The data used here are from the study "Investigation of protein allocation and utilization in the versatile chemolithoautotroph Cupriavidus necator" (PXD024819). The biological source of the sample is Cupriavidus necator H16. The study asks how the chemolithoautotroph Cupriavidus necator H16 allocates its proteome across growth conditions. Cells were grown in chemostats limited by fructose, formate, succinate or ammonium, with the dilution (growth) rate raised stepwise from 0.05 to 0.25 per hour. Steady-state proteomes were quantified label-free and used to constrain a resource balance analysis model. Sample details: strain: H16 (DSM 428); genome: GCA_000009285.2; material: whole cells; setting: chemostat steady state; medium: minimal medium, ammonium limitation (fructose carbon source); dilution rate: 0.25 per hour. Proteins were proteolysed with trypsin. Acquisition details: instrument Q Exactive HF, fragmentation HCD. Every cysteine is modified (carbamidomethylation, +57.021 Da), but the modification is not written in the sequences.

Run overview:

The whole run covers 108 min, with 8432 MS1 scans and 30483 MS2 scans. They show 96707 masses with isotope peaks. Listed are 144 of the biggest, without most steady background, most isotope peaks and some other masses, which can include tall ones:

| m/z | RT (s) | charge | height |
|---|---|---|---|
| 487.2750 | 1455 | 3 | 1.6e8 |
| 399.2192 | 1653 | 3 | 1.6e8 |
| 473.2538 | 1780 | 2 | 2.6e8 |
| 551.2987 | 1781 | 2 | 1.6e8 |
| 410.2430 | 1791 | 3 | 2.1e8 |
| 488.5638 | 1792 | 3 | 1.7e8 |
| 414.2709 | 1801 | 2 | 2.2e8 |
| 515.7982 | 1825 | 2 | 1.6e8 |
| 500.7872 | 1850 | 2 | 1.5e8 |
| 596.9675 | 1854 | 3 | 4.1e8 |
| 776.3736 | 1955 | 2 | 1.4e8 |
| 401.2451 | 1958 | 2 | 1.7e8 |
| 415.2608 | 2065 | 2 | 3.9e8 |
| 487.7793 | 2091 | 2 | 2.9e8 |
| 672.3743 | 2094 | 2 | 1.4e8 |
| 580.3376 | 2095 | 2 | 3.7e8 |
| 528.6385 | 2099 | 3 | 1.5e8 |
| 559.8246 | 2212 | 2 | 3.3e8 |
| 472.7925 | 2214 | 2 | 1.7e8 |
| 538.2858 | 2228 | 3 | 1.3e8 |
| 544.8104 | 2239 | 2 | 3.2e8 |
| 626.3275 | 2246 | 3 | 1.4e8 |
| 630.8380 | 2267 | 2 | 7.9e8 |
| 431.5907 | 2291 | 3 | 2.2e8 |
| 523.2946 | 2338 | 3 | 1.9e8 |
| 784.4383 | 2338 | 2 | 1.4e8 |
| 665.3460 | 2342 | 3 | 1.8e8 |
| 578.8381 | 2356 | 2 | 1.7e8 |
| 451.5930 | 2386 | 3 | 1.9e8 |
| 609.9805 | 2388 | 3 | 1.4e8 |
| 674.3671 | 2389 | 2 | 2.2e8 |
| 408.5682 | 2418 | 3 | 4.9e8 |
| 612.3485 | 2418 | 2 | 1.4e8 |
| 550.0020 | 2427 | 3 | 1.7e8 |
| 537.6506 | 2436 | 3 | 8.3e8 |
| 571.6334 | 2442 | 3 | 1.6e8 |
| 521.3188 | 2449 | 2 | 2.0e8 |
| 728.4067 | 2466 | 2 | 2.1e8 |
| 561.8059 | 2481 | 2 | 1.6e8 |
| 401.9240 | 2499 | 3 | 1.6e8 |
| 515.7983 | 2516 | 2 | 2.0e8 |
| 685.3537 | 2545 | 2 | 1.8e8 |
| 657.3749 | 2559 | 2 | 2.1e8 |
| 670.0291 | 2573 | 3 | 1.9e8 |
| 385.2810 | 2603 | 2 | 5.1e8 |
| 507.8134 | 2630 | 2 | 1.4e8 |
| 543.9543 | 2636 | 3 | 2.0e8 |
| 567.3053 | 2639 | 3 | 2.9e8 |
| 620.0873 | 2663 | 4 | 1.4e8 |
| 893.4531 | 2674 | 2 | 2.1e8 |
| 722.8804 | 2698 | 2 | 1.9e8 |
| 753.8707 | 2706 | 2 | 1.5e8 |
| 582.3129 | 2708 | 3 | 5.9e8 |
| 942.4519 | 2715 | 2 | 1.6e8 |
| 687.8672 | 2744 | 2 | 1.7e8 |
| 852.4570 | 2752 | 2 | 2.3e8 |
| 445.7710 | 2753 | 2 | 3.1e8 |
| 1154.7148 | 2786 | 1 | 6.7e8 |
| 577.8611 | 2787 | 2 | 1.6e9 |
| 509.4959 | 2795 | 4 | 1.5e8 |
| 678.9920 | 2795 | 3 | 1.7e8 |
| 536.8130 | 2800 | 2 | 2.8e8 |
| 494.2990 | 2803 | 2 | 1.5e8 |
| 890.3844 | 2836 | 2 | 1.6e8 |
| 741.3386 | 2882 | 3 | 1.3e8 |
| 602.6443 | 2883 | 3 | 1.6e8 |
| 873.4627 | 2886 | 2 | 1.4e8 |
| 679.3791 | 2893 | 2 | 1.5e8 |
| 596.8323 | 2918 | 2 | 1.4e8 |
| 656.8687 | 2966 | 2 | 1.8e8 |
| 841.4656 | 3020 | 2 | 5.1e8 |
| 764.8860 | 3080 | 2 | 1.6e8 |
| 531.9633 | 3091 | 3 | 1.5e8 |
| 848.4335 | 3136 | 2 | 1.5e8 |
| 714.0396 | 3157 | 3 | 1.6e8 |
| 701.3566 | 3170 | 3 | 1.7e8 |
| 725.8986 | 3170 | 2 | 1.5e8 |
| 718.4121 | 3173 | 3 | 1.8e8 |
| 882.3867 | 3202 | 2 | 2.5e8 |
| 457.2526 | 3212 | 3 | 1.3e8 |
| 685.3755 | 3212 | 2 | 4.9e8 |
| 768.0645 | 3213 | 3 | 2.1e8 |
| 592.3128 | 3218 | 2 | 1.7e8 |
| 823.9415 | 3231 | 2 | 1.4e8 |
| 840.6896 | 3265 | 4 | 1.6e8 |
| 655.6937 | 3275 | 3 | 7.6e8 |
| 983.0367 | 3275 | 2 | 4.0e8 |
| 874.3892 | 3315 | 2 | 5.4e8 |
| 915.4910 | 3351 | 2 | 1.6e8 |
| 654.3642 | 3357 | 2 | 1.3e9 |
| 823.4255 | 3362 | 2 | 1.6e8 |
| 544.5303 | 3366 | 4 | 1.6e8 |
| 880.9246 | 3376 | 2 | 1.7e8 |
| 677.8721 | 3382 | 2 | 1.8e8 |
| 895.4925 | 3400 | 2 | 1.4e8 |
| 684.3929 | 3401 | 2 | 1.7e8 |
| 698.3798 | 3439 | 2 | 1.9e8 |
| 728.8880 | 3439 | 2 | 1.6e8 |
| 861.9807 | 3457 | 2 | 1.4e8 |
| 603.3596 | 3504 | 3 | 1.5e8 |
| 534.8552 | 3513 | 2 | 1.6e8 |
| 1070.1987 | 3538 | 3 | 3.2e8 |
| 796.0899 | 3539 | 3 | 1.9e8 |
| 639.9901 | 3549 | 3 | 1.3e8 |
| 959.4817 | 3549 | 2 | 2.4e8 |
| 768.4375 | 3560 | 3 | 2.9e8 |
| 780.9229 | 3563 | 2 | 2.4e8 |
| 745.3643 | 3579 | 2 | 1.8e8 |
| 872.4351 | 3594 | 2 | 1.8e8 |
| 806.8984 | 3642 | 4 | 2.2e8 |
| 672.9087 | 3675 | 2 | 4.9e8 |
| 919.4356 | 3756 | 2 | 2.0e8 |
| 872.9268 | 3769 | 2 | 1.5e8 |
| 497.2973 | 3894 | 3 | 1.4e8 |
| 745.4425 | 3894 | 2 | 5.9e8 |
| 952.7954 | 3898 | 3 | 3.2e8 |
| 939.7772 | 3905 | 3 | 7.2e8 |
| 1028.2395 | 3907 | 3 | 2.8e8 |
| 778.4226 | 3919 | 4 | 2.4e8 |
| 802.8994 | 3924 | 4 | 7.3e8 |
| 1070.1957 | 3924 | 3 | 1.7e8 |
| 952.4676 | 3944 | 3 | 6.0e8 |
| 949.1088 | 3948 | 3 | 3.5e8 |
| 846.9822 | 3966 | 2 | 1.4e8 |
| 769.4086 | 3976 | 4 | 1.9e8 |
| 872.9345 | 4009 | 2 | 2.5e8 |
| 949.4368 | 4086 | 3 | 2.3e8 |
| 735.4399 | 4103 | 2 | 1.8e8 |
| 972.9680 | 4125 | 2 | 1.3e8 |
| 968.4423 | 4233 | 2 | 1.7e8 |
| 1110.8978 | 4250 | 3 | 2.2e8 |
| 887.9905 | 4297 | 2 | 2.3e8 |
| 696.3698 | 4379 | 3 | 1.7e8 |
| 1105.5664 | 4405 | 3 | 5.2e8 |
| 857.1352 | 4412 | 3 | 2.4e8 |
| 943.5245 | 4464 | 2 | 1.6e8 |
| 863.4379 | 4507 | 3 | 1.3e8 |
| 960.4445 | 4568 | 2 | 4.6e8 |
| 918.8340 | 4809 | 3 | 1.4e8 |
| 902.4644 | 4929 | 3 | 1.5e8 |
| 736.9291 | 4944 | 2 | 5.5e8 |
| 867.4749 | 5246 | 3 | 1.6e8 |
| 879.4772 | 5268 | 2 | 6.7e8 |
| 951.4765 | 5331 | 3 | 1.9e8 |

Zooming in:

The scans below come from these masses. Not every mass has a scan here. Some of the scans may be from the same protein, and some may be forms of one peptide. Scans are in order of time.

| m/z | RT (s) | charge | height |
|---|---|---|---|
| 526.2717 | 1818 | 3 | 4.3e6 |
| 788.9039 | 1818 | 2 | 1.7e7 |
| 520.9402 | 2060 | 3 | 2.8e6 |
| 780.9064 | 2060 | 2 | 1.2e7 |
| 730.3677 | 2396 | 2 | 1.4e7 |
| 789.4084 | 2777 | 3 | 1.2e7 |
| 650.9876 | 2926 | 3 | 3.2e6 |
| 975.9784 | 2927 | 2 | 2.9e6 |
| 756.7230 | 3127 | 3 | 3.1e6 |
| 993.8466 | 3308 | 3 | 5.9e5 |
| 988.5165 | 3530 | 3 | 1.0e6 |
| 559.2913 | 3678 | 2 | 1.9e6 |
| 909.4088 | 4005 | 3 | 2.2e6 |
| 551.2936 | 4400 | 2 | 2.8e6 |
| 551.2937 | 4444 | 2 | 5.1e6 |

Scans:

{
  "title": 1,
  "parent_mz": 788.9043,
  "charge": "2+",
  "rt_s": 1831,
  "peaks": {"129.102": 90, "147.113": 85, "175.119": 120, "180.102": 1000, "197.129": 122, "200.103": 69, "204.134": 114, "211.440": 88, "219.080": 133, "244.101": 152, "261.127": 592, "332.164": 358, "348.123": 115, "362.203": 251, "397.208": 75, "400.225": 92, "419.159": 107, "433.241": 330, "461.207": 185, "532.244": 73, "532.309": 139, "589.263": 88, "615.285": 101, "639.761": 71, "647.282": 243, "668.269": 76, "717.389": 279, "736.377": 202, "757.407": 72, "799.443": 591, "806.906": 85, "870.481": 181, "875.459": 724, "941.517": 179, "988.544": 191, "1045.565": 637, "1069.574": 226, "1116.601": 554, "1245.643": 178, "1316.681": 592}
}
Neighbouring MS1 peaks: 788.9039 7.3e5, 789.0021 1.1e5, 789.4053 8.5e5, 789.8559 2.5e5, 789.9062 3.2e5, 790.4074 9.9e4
Best candidate: LM(ox)AEAGLSAGQVAGTGK [0.99]
Source protein: Dihydrolipoyllysine-residue succinyltransferase component of 2-oxoglutarate dehydrogenase complex (sucB, P52993)
Peak annotations: 129.102: y1-18, 147.113: y1, 197.129: b2-64, 204.134: y2, 219.080: internal-M(ox)A, 261.127: b2, 332.164: b3, 348.123: internal-M(ox)AE, 362.203: y4, 397.208: b4-64, 419.159: internal-M(ox)AEA, 433.241: y5, 461.207: b4, 532.244: b5, 532.309: y6, 589.263: b6, 717.389: y8, 875.459: y10, 988.544: y11, 1045.565: y12, 1116.601: y13, 1245.643: y14, 1316.681: y15

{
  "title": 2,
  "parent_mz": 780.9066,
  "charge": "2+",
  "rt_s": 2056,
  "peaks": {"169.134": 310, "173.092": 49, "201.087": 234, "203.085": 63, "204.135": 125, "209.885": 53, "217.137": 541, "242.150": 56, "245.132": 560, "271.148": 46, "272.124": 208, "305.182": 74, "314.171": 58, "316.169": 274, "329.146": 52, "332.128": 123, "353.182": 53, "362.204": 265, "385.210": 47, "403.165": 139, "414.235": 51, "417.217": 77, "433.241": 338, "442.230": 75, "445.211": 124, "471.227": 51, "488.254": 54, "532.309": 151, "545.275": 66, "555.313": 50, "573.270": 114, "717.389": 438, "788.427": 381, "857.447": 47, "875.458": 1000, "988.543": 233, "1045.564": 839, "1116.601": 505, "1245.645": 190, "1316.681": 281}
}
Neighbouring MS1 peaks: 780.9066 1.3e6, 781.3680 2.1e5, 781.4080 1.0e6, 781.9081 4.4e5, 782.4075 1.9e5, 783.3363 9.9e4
Relative to scan 1, the neutral mass is about 16.00 Da lighter. The peaks in common include scan 1's y6, y8, y10, y11, y12, y13, y14 and y15. Moved by the same mass: that scan's b2 to 245.132, b3 to 316.169, b4 to 445.211, b6 to 573.270.
Best candidate: LMAEAGLSAGQVAGTGK [0.99]
Source protein: Dihydrolipoyllysine-residue succinyltransferase component of 2-oxoglutarate dehydrogenase complex (sucB, P52993)
Peak annotations: 173.092: internal-AE-28, 201.087: internal-AE, 203.085: internal-MA, 204.135: y2, 217.137: a2, 242.150: internal-AGL, 245.132: b2, 272.124: internal-AEA, 305.182: y3, 316.169: b3, 329.146: internal-AEAG, 332.128: internal-MAE, 362.204: y4, 403.165: internal-MAEA, 417.217: a4, 433.241: y5, 445.211: b4, 532.309: y6, 545.275: a6, 573.270: b6, 717.389: y8, 788.427: y9, 857.447: y10-18, 875.458: y10, 988.543: y11, 1045.564: y12, 1116.601: y13, 1245.645: y14, 1316.681: y15

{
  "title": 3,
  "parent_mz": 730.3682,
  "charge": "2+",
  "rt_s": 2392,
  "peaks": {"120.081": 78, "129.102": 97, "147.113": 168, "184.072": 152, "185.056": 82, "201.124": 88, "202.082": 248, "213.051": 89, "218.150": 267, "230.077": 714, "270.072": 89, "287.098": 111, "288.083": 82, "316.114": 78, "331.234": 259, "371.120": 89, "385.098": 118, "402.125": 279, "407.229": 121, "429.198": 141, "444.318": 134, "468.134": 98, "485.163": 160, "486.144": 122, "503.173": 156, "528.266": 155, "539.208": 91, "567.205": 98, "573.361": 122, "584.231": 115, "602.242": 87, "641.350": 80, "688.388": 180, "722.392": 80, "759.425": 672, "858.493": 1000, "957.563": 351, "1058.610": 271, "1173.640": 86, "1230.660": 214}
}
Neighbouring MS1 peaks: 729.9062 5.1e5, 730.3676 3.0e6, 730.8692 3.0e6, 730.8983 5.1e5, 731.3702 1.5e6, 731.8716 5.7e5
Best candidate: NDGDTVVADEIIAK [0.99]
Source protein: Dihydrolipoyllysine-residue succinyltransferase component of 2-oxoglutarate dehydrogenase complex (sucB, P52993)
Peak annotations: 129.102: y1-18, 147.113: y1, 201.124: y2-17, 202.082: a2, 213.051: b2-17, 218.150: y2, 230.077: b2, 270.072: b3-17, 287.098: b3, 288.083: internal-DGD, 316.114: internal-ADE, 331.234: y3, 385.098: b4-17, 402.125: b4, 429.198: internal-ADEI, 444.318: y4, 485.163: b5-18, 486.144: b5-17, 503.173: b5, 573.361: y5, 584.231: b6-18, 602.242: b6, 688.388: y6, 759.425: y7, 858.493: y8, 957.563: y9, 1058.610: y10, 1173.640: y11, 1230.660: y12

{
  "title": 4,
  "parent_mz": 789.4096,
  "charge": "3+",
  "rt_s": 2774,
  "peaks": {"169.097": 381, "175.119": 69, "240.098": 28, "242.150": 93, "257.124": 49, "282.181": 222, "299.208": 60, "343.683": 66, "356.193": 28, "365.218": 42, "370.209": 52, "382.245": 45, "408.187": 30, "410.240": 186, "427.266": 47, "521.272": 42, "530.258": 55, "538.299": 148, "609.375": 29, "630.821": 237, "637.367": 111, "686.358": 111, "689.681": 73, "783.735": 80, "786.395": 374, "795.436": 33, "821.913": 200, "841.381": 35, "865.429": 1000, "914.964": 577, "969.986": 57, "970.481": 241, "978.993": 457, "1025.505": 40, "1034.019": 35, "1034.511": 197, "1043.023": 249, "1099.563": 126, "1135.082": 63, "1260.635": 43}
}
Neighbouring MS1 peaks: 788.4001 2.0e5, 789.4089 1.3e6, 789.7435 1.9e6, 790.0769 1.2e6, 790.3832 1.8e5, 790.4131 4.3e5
Best candidate: PALQQVSAPVDFAALGDRPEER [0.99]
Source protein: Dihydrolipoyllysine-residue succinyltransferase component of 2-oxoglutarate dehydrogenase complex (sucB, P52993)
Peak annotations: 169.097: b2, 175.119: y1, 242.150: internal-LQ, 257.124: internal-QQ, 282.181: b3, 343.683: y5^2, 356.193: internal-QQV, 370.209: internal-LQQ, 382.245: a4, 410.240: b4, 521.272: b5-17, 530.258: y4, 538.299: b5, 609.375: a6, 630.821: y11^2, 637.367: b6, 686.358: y5, 783.735: parent-17^3, 786.395: y14^2, 795.436: b8, 821.913: y15^2, 841.381: y7-17, 865.429: y16^2, 914.964: y17^2, 969.986: y18-18^2, 970.481: y18-17^2, 978.993: y18^2, 1025.505: y9-17, 1034.019: y19-18^2, 1034.511: y19-17^2, 1043.023: y19^2, 1099.563: y20^2, 1135.082: y21^2, 1260.635: y11

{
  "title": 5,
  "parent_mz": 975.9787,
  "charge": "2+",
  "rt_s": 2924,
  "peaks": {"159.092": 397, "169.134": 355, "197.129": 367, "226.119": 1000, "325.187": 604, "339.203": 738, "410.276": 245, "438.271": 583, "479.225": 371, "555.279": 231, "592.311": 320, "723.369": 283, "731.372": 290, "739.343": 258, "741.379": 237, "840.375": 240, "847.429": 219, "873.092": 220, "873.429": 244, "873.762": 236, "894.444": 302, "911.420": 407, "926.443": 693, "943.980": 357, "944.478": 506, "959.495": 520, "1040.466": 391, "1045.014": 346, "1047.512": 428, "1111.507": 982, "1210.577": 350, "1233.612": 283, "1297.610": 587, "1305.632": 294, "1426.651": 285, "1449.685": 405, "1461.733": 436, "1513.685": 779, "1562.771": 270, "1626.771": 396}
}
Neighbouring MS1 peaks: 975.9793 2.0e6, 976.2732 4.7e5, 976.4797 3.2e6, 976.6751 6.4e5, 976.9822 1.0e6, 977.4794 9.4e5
Best candidate: VPQLSESVAEATM(ox)LNW(diox)K [0.90]
Source protein: Dihydrolipoyllysine-residue succinyltransferase component of 2-oxoglutarate dehydrogenase complex (sucB, P52993)
Peak annotations: 159.092: imm(W), 169.134: a2, 197.129: b2, 226.119: internal-PQ, 325.187: b3, 339.203: internal-PQL, 410.276: a4, 438.271: b4, 479.225: y3, 555.279: internal-PQLSE, 592.311: y4, 723.369: b7-18, 739.343: y5, 741.379: b7, 847.429: y7-64, 894.444: y16-64^2, 926.443: y16^2, 943.980: parent-64^2, 944.478: parent-64^2 isotope, 1040.466: y8, 1047.512: y9-64, 1111.507: y9, 1210.577: y10, 1233.612: y11-64, 1297.610: y11, 1426.651: y12, 1449.685: y13-64, 1513.685: y13, 1562.771: y14-64, 1626.771: y14

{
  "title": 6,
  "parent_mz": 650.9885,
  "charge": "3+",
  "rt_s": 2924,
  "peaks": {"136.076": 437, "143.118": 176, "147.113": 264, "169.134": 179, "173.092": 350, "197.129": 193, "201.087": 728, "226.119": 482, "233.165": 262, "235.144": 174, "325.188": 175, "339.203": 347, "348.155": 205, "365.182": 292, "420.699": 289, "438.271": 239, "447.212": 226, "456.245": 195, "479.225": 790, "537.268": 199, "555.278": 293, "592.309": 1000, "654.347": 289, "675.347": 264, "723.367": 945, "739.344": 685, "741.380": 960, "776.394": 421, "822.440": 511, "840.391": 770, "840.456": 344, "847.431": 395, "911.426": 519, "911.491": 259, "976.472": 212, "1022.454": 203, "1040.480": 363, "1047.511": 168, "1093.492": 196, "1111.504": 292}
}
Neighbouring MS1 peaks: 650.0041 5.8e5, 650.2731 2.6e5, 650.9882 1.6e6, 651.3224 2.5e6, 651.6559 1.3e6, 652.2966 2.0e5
Same neutral mass as scan 5, at another charge and at about the same time. The peaks in common include that scan's b3, b4, b7, y3, y4, y5, y8 and y9.
Best candidate: VPQLSESVAEATM(ox)LNW(diox)K [0.90]
Source protein: Dihydrolipoyllysine-residue succinyltransferase component of 2-oxoglutarate dehydrogenase complex (sucB, P52993)
Peak annotations: 147.113: y1, 169.134: a2, 173.092: internal-AT, 197.129: b2, 201.087: internal-AE, 226.119: internal-PQ, 325.188: b3, 339.203: internal-PQL, 348.155: y2-17, 365.182: y2, 420.699: y6^2, 438.271: b4, 447.212: y7-18^2, 479.225: y3, 555.278: internal-PQLSE, 592.309: y4, 654.347: b6, 675.347: y5-64, 723.367: b7-18, 739.344: y5, 741.380: b7, 776.394: y6-64, 822.440: b8-18, 840.391: y6, 847.431: y7-64, 911.426: y7, 911.491: b9, 976.472: y8-64, 1022.454: y8-18, 1040.480: y8, 1047.511: y9-64, 1093.492: y9-18, 1111.504: y9

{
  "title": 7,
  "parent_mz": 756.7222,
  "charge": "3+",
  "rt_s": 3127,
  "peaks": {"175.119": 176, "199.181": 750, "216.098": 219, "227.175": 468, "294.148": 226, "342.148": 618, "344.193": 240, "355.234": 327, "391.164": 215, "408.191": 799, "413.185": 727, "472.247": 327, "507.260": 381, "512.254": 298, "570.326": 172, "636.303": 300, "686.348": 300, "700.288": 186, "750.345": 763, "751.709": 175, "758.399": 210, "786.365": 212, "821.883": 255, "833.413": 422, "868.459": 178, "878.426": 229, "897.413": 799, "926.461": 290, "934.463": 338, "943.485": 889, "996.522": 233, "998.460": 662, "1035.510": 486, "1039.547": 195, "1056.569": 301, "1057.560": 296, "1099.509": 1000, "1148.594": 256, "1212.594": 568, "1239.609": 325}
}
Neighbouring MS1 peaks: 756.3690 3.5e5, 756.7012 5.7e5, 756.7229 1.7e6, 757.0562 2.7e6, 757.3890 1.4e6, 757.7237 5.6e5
Best candidate: LLQSQSTNAILTTFNEVNM(ox)K [0.99]
Source protein: Dihydrolipoyllysine-residue succinyltransferase component of 2-oxoglutarate dehydrogenase complex (sucB, P52993)
Peak annotations: 199.181: a2, 216.098: internal-QS, 227.175: b2, 294.148: y2, 344.193: y3-64, 355.234: b3, 391.164: y3-17, 408.191: y3, 507.260: y4, 570.326: b5, 636.303: y5, 686.348: y6-64, 750.345: y6, 758.399: b7, 833.413: y7-64, 897.413: y7, 926.461: b9-17, 934.463: y8-64, 943.485: b9, 998.460: y8, 1035.510: y9-64, 1039.547: b10-17, 1056.569: b10, 1099.509: y9, 1148.594: y10-64, 1212.594: y10

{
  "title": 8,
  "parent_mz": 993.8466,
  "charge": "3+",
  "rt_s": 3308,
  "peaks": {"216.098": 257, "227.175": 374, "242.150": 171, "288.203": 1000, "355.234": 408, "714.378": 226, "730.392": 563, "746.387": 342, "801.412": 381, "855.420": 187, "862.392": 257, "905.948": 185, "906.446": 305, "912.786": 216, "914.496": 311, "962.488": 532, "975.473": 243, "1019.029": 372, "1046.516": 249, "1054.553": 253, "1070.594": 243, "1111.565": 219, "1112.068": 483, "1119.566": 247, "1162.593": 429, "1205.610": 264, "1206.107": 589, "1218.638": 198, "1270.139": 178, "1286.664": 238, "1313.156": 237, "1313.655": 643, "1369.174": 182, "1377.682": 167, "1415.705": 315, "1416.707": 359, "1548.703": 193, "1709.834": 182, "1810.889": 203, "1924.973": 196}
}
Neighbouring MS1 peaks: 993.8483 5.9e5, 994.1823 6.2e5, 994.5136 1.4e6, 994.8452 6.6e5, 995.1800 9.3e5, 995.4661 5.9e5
Against scan 7, the neutral mass is about 711.37 Da heavier. Recurring here: that scan's b2 and b3. Moved by the same mass: that scan's y3 to 1119.566 (y9 here), y4 to 1218.638 (y10 here), y8 to 1709.834 (y14 here), y9 to 1810.889 (y15 here).
Best candidate: LLQSQSTNAILTTFNEVNM(ox)KPVMDLR [0.85]; or LLQSQSTNAILTTFNEVNMKPVM(ox)DLR [0.15]
Same sequence; the site is what is uncertain.
Source protein: Dihydrolipoyllysine-residue succinyltransferase component of 2-oxoglutarate dehydrogenase complex (sucB, P52993)
Peak annotations, taking the likeliest candidate: 216.098: internal-QS, 227.175: b2, 242.150: internal-LQ, 288.203: y2, 355.234: b3, 730.392: y6, 855.420: y14^2, 905.948: y15^2, 906.446: y15^2 isotope, 962.488: y16^2, 1019.029: y17^2, 1054.553: y18^2, 1111.565: y19^2, 1112.068: y19^2 isotope, 1119.566: y9, 1205.610: y21^2, 1206.107: y21^2 isotope, 1218.638: y10, 1313.156: y23^2, 1313.655: y23^2 isotope, 1709.834: y14, 1810.889: y15

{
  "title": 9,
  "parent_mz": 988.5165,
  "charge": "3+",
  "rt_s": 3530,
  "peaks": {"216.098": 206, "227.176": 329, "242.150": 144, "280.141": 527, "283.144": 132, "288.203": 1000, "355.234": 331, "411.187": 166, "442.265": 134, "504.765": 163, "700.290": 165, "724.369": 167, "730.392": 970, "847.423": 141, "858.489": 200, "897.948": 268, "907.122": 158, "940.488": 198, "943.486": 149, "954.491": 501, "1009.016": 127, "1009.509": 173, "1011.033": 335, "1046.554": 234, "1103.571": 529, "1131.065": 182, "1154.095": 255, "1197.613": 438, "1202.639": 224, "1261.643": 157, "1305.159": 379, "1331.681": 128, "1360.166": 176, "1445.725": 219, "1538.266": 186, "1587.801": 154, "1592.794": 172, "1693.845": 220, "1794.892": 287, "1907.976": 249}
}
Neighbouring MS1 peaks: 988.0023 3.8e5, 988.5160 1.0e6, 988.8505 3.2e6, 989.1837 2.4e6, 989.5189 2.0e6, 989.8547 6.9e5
Against scan 8, this peptide measures about 15.99 Da lighter. Recurring here: that scan's b2, b3, y2 and y6. Moved by the same mass, divided by the ion's charge: scan 8's y9 to 1103.571, y10 to 1202.639, y14 to 1693.845, y14^2 to 847.423, y15 to 1794.892.
Best candidate: LLQSQSTNAILTTFNEVNMKPVMDLR [0.99]
Source protein: Dihydrolipoyllysine-residue succinyltransferase component of 2-oxoglutarate dehydrogenase complex (sucB, P52993)
Peak annotations: 216.098: internal-QS, 227.176: b2, 242.150: internal-LQ, 288.203: y2, 355.234: b3, 442.265: b4, 730.392: y6, 847.423: y14^2, 858.489: y7, 897.948: y15^2, 943.486: b9, 954.491: y16^2, 1011.033: y17^2, 1046.554: y18^2, 1103.571: y9, 1154.095: y20^2, 1197.613: y21^2, 1202.639: y10, 1261.643: y22^2, 1305.159: y23^2, 1331.681: y11, 1445.725: y12, 1592.794: y13, 1693.845: y14, 1794.892: y15, 1907.976: y16

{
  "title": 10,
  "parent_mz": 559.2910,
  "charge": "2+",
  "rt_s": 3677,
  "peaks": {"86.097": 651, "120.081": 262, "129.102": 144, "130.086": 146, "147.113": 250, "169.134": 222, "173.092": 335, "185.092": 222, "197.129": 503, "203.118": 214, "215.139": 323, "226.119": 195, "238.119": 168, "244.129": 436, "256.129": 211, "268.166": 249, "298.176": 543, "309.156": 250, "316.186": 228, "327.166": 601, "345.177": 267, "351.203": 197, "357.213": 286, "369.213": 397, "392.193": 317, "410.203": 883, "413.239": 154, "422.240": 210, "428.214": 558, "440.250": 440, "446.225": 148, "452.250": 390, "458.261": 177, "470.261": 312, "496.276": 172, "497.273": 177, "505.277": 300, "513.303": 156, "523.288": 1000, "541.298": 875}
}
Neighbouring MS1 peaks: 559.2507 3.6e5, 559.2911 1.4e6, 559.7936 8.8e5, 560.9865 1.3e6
Best candidate: not identified

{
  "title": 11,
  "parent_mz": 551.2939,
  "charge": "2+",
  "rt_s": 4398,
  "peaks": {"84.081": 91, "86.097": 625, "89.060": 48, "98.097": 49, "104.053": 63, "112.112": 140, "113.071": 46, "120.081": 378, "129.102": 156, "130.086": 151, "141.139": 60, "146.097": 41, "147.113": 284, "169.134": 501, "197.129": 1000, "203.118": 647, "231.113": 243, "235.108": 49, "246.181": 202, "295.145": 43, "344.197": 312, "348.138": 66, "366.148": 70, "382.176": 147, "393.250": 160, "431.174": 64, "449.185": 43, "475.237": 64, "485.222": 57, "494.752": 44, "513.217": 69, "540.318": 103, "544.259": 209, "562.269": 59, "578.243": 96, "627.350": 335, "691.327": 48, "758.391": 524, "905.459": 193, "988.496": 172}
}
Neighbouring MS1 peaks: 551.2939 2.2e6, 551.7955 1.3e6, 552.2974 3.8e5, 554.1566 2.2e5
Best candidate: none found

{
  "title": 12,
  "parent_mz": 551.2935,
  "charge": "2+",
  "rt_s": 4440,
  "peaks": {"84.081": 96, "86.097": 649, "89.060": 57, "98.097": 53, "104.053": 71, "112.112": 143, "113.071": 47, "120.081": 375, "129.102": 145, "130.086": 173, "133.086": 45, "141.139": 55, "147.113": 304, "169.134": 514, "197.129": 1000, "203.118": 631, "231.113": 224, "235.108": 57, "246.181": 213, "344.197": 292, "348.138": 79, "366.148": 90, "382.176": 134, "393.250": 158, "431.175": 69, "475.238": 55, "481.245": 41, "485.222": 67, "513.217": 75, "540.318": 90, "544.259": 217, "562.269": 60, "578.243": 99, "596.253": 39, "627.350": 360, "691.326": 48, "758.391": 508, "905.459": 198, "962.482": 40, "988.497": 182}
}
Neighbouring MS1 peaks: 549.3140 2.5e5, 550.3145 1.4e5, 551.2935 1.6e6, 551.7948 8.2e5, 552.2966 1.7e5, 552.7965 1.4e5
Best candidate: (+26)-LGFMSFFVK [0.85]
Source protein: Dihydrolipoyllysine-residue succinyltransferase component of 2-oxoglutarate dehydrogenase complex (sucB, P52993)
Peak annotations: 84.081: imm(K-17), 86.097: imm(L/I), 104.053: imm(M), 112.112: a1, 120.081: imm(F), 129.102: y1-18, 130.086: y1-17, 147.113: y1, 169.134: a2, 197.129: b2, 235.108: internal-SF, 246.181: y2, 344.197: b3, 348.138: internal-FMS-18, 366.148: internal-FMS, 382.176: internal-SFF, 393.250: y3, 475.238: b4, 481.245: internal-SFFV, 513.217: internal-FMSF, 540.318: y4, 544.259: b5-18, 562.269: b5, 627.350: y5, 691.326: b6-18, 758.391: y6, 905.459: y7, 962.482: y8

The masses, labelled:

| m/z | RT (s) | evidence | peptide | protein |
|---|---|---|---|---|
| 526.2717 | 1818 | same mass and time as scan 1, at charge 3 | LM(ox)AEAGLSAGQVAGTGK | sucB |
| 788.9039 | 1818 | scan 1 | LM(ox)AEAGLSAGQVAGTGK | sucB |
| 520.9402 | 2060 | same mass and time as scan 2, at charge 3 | LMAEAGLSAGQVAGTGK | sucB |
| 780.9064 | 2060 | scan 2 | LMAEAGLSAGQVAGTGK | sucB |
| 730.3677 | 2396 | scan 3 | NDGDTVVADEIIAK | sucB |
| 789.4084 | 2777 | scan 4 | PALQQVSAPVDFAALGDRPEER | sucB |
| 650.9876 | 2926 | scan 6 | VPQLSESVAEATM(ox)LNW(diox)K | sucB |
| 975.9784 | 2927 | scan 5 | VPQLSESVAEATM(ox)LNW(diox)K | sucB |
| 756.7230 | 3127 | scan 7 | LLQSQSTNAILTTFNEVNM(ox)K | sucB |
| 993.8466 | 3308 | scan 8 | LLQSQSTNAILTTFNEVNM(ox)KPVMDLR (site uncertain) | sucB |
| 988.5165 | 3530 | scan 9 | LLQSQSTNAILTTFNEVNMKPVMDLR | sucB |
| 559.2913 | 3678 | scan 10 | unknown | - |
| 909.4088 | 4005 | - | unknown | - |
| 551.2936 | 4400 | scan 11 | unknown | - |
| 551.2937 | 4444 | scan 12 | (+26)-LGFMSFFVK | sucB |

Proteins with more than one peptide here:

- Scans 1, 2, 3, 4, 5, 6, 7, 8, 9 and 12: 7 peptides of Dihydrolipoyllysine-residue succinyltransferase component of 2-oxoglutarate dehydrogenase complex (sucB, P52993). These scans cover residues 8-24, 63-76, 123-139, 168-189, 203-228 and 243-251 of its 416 residues.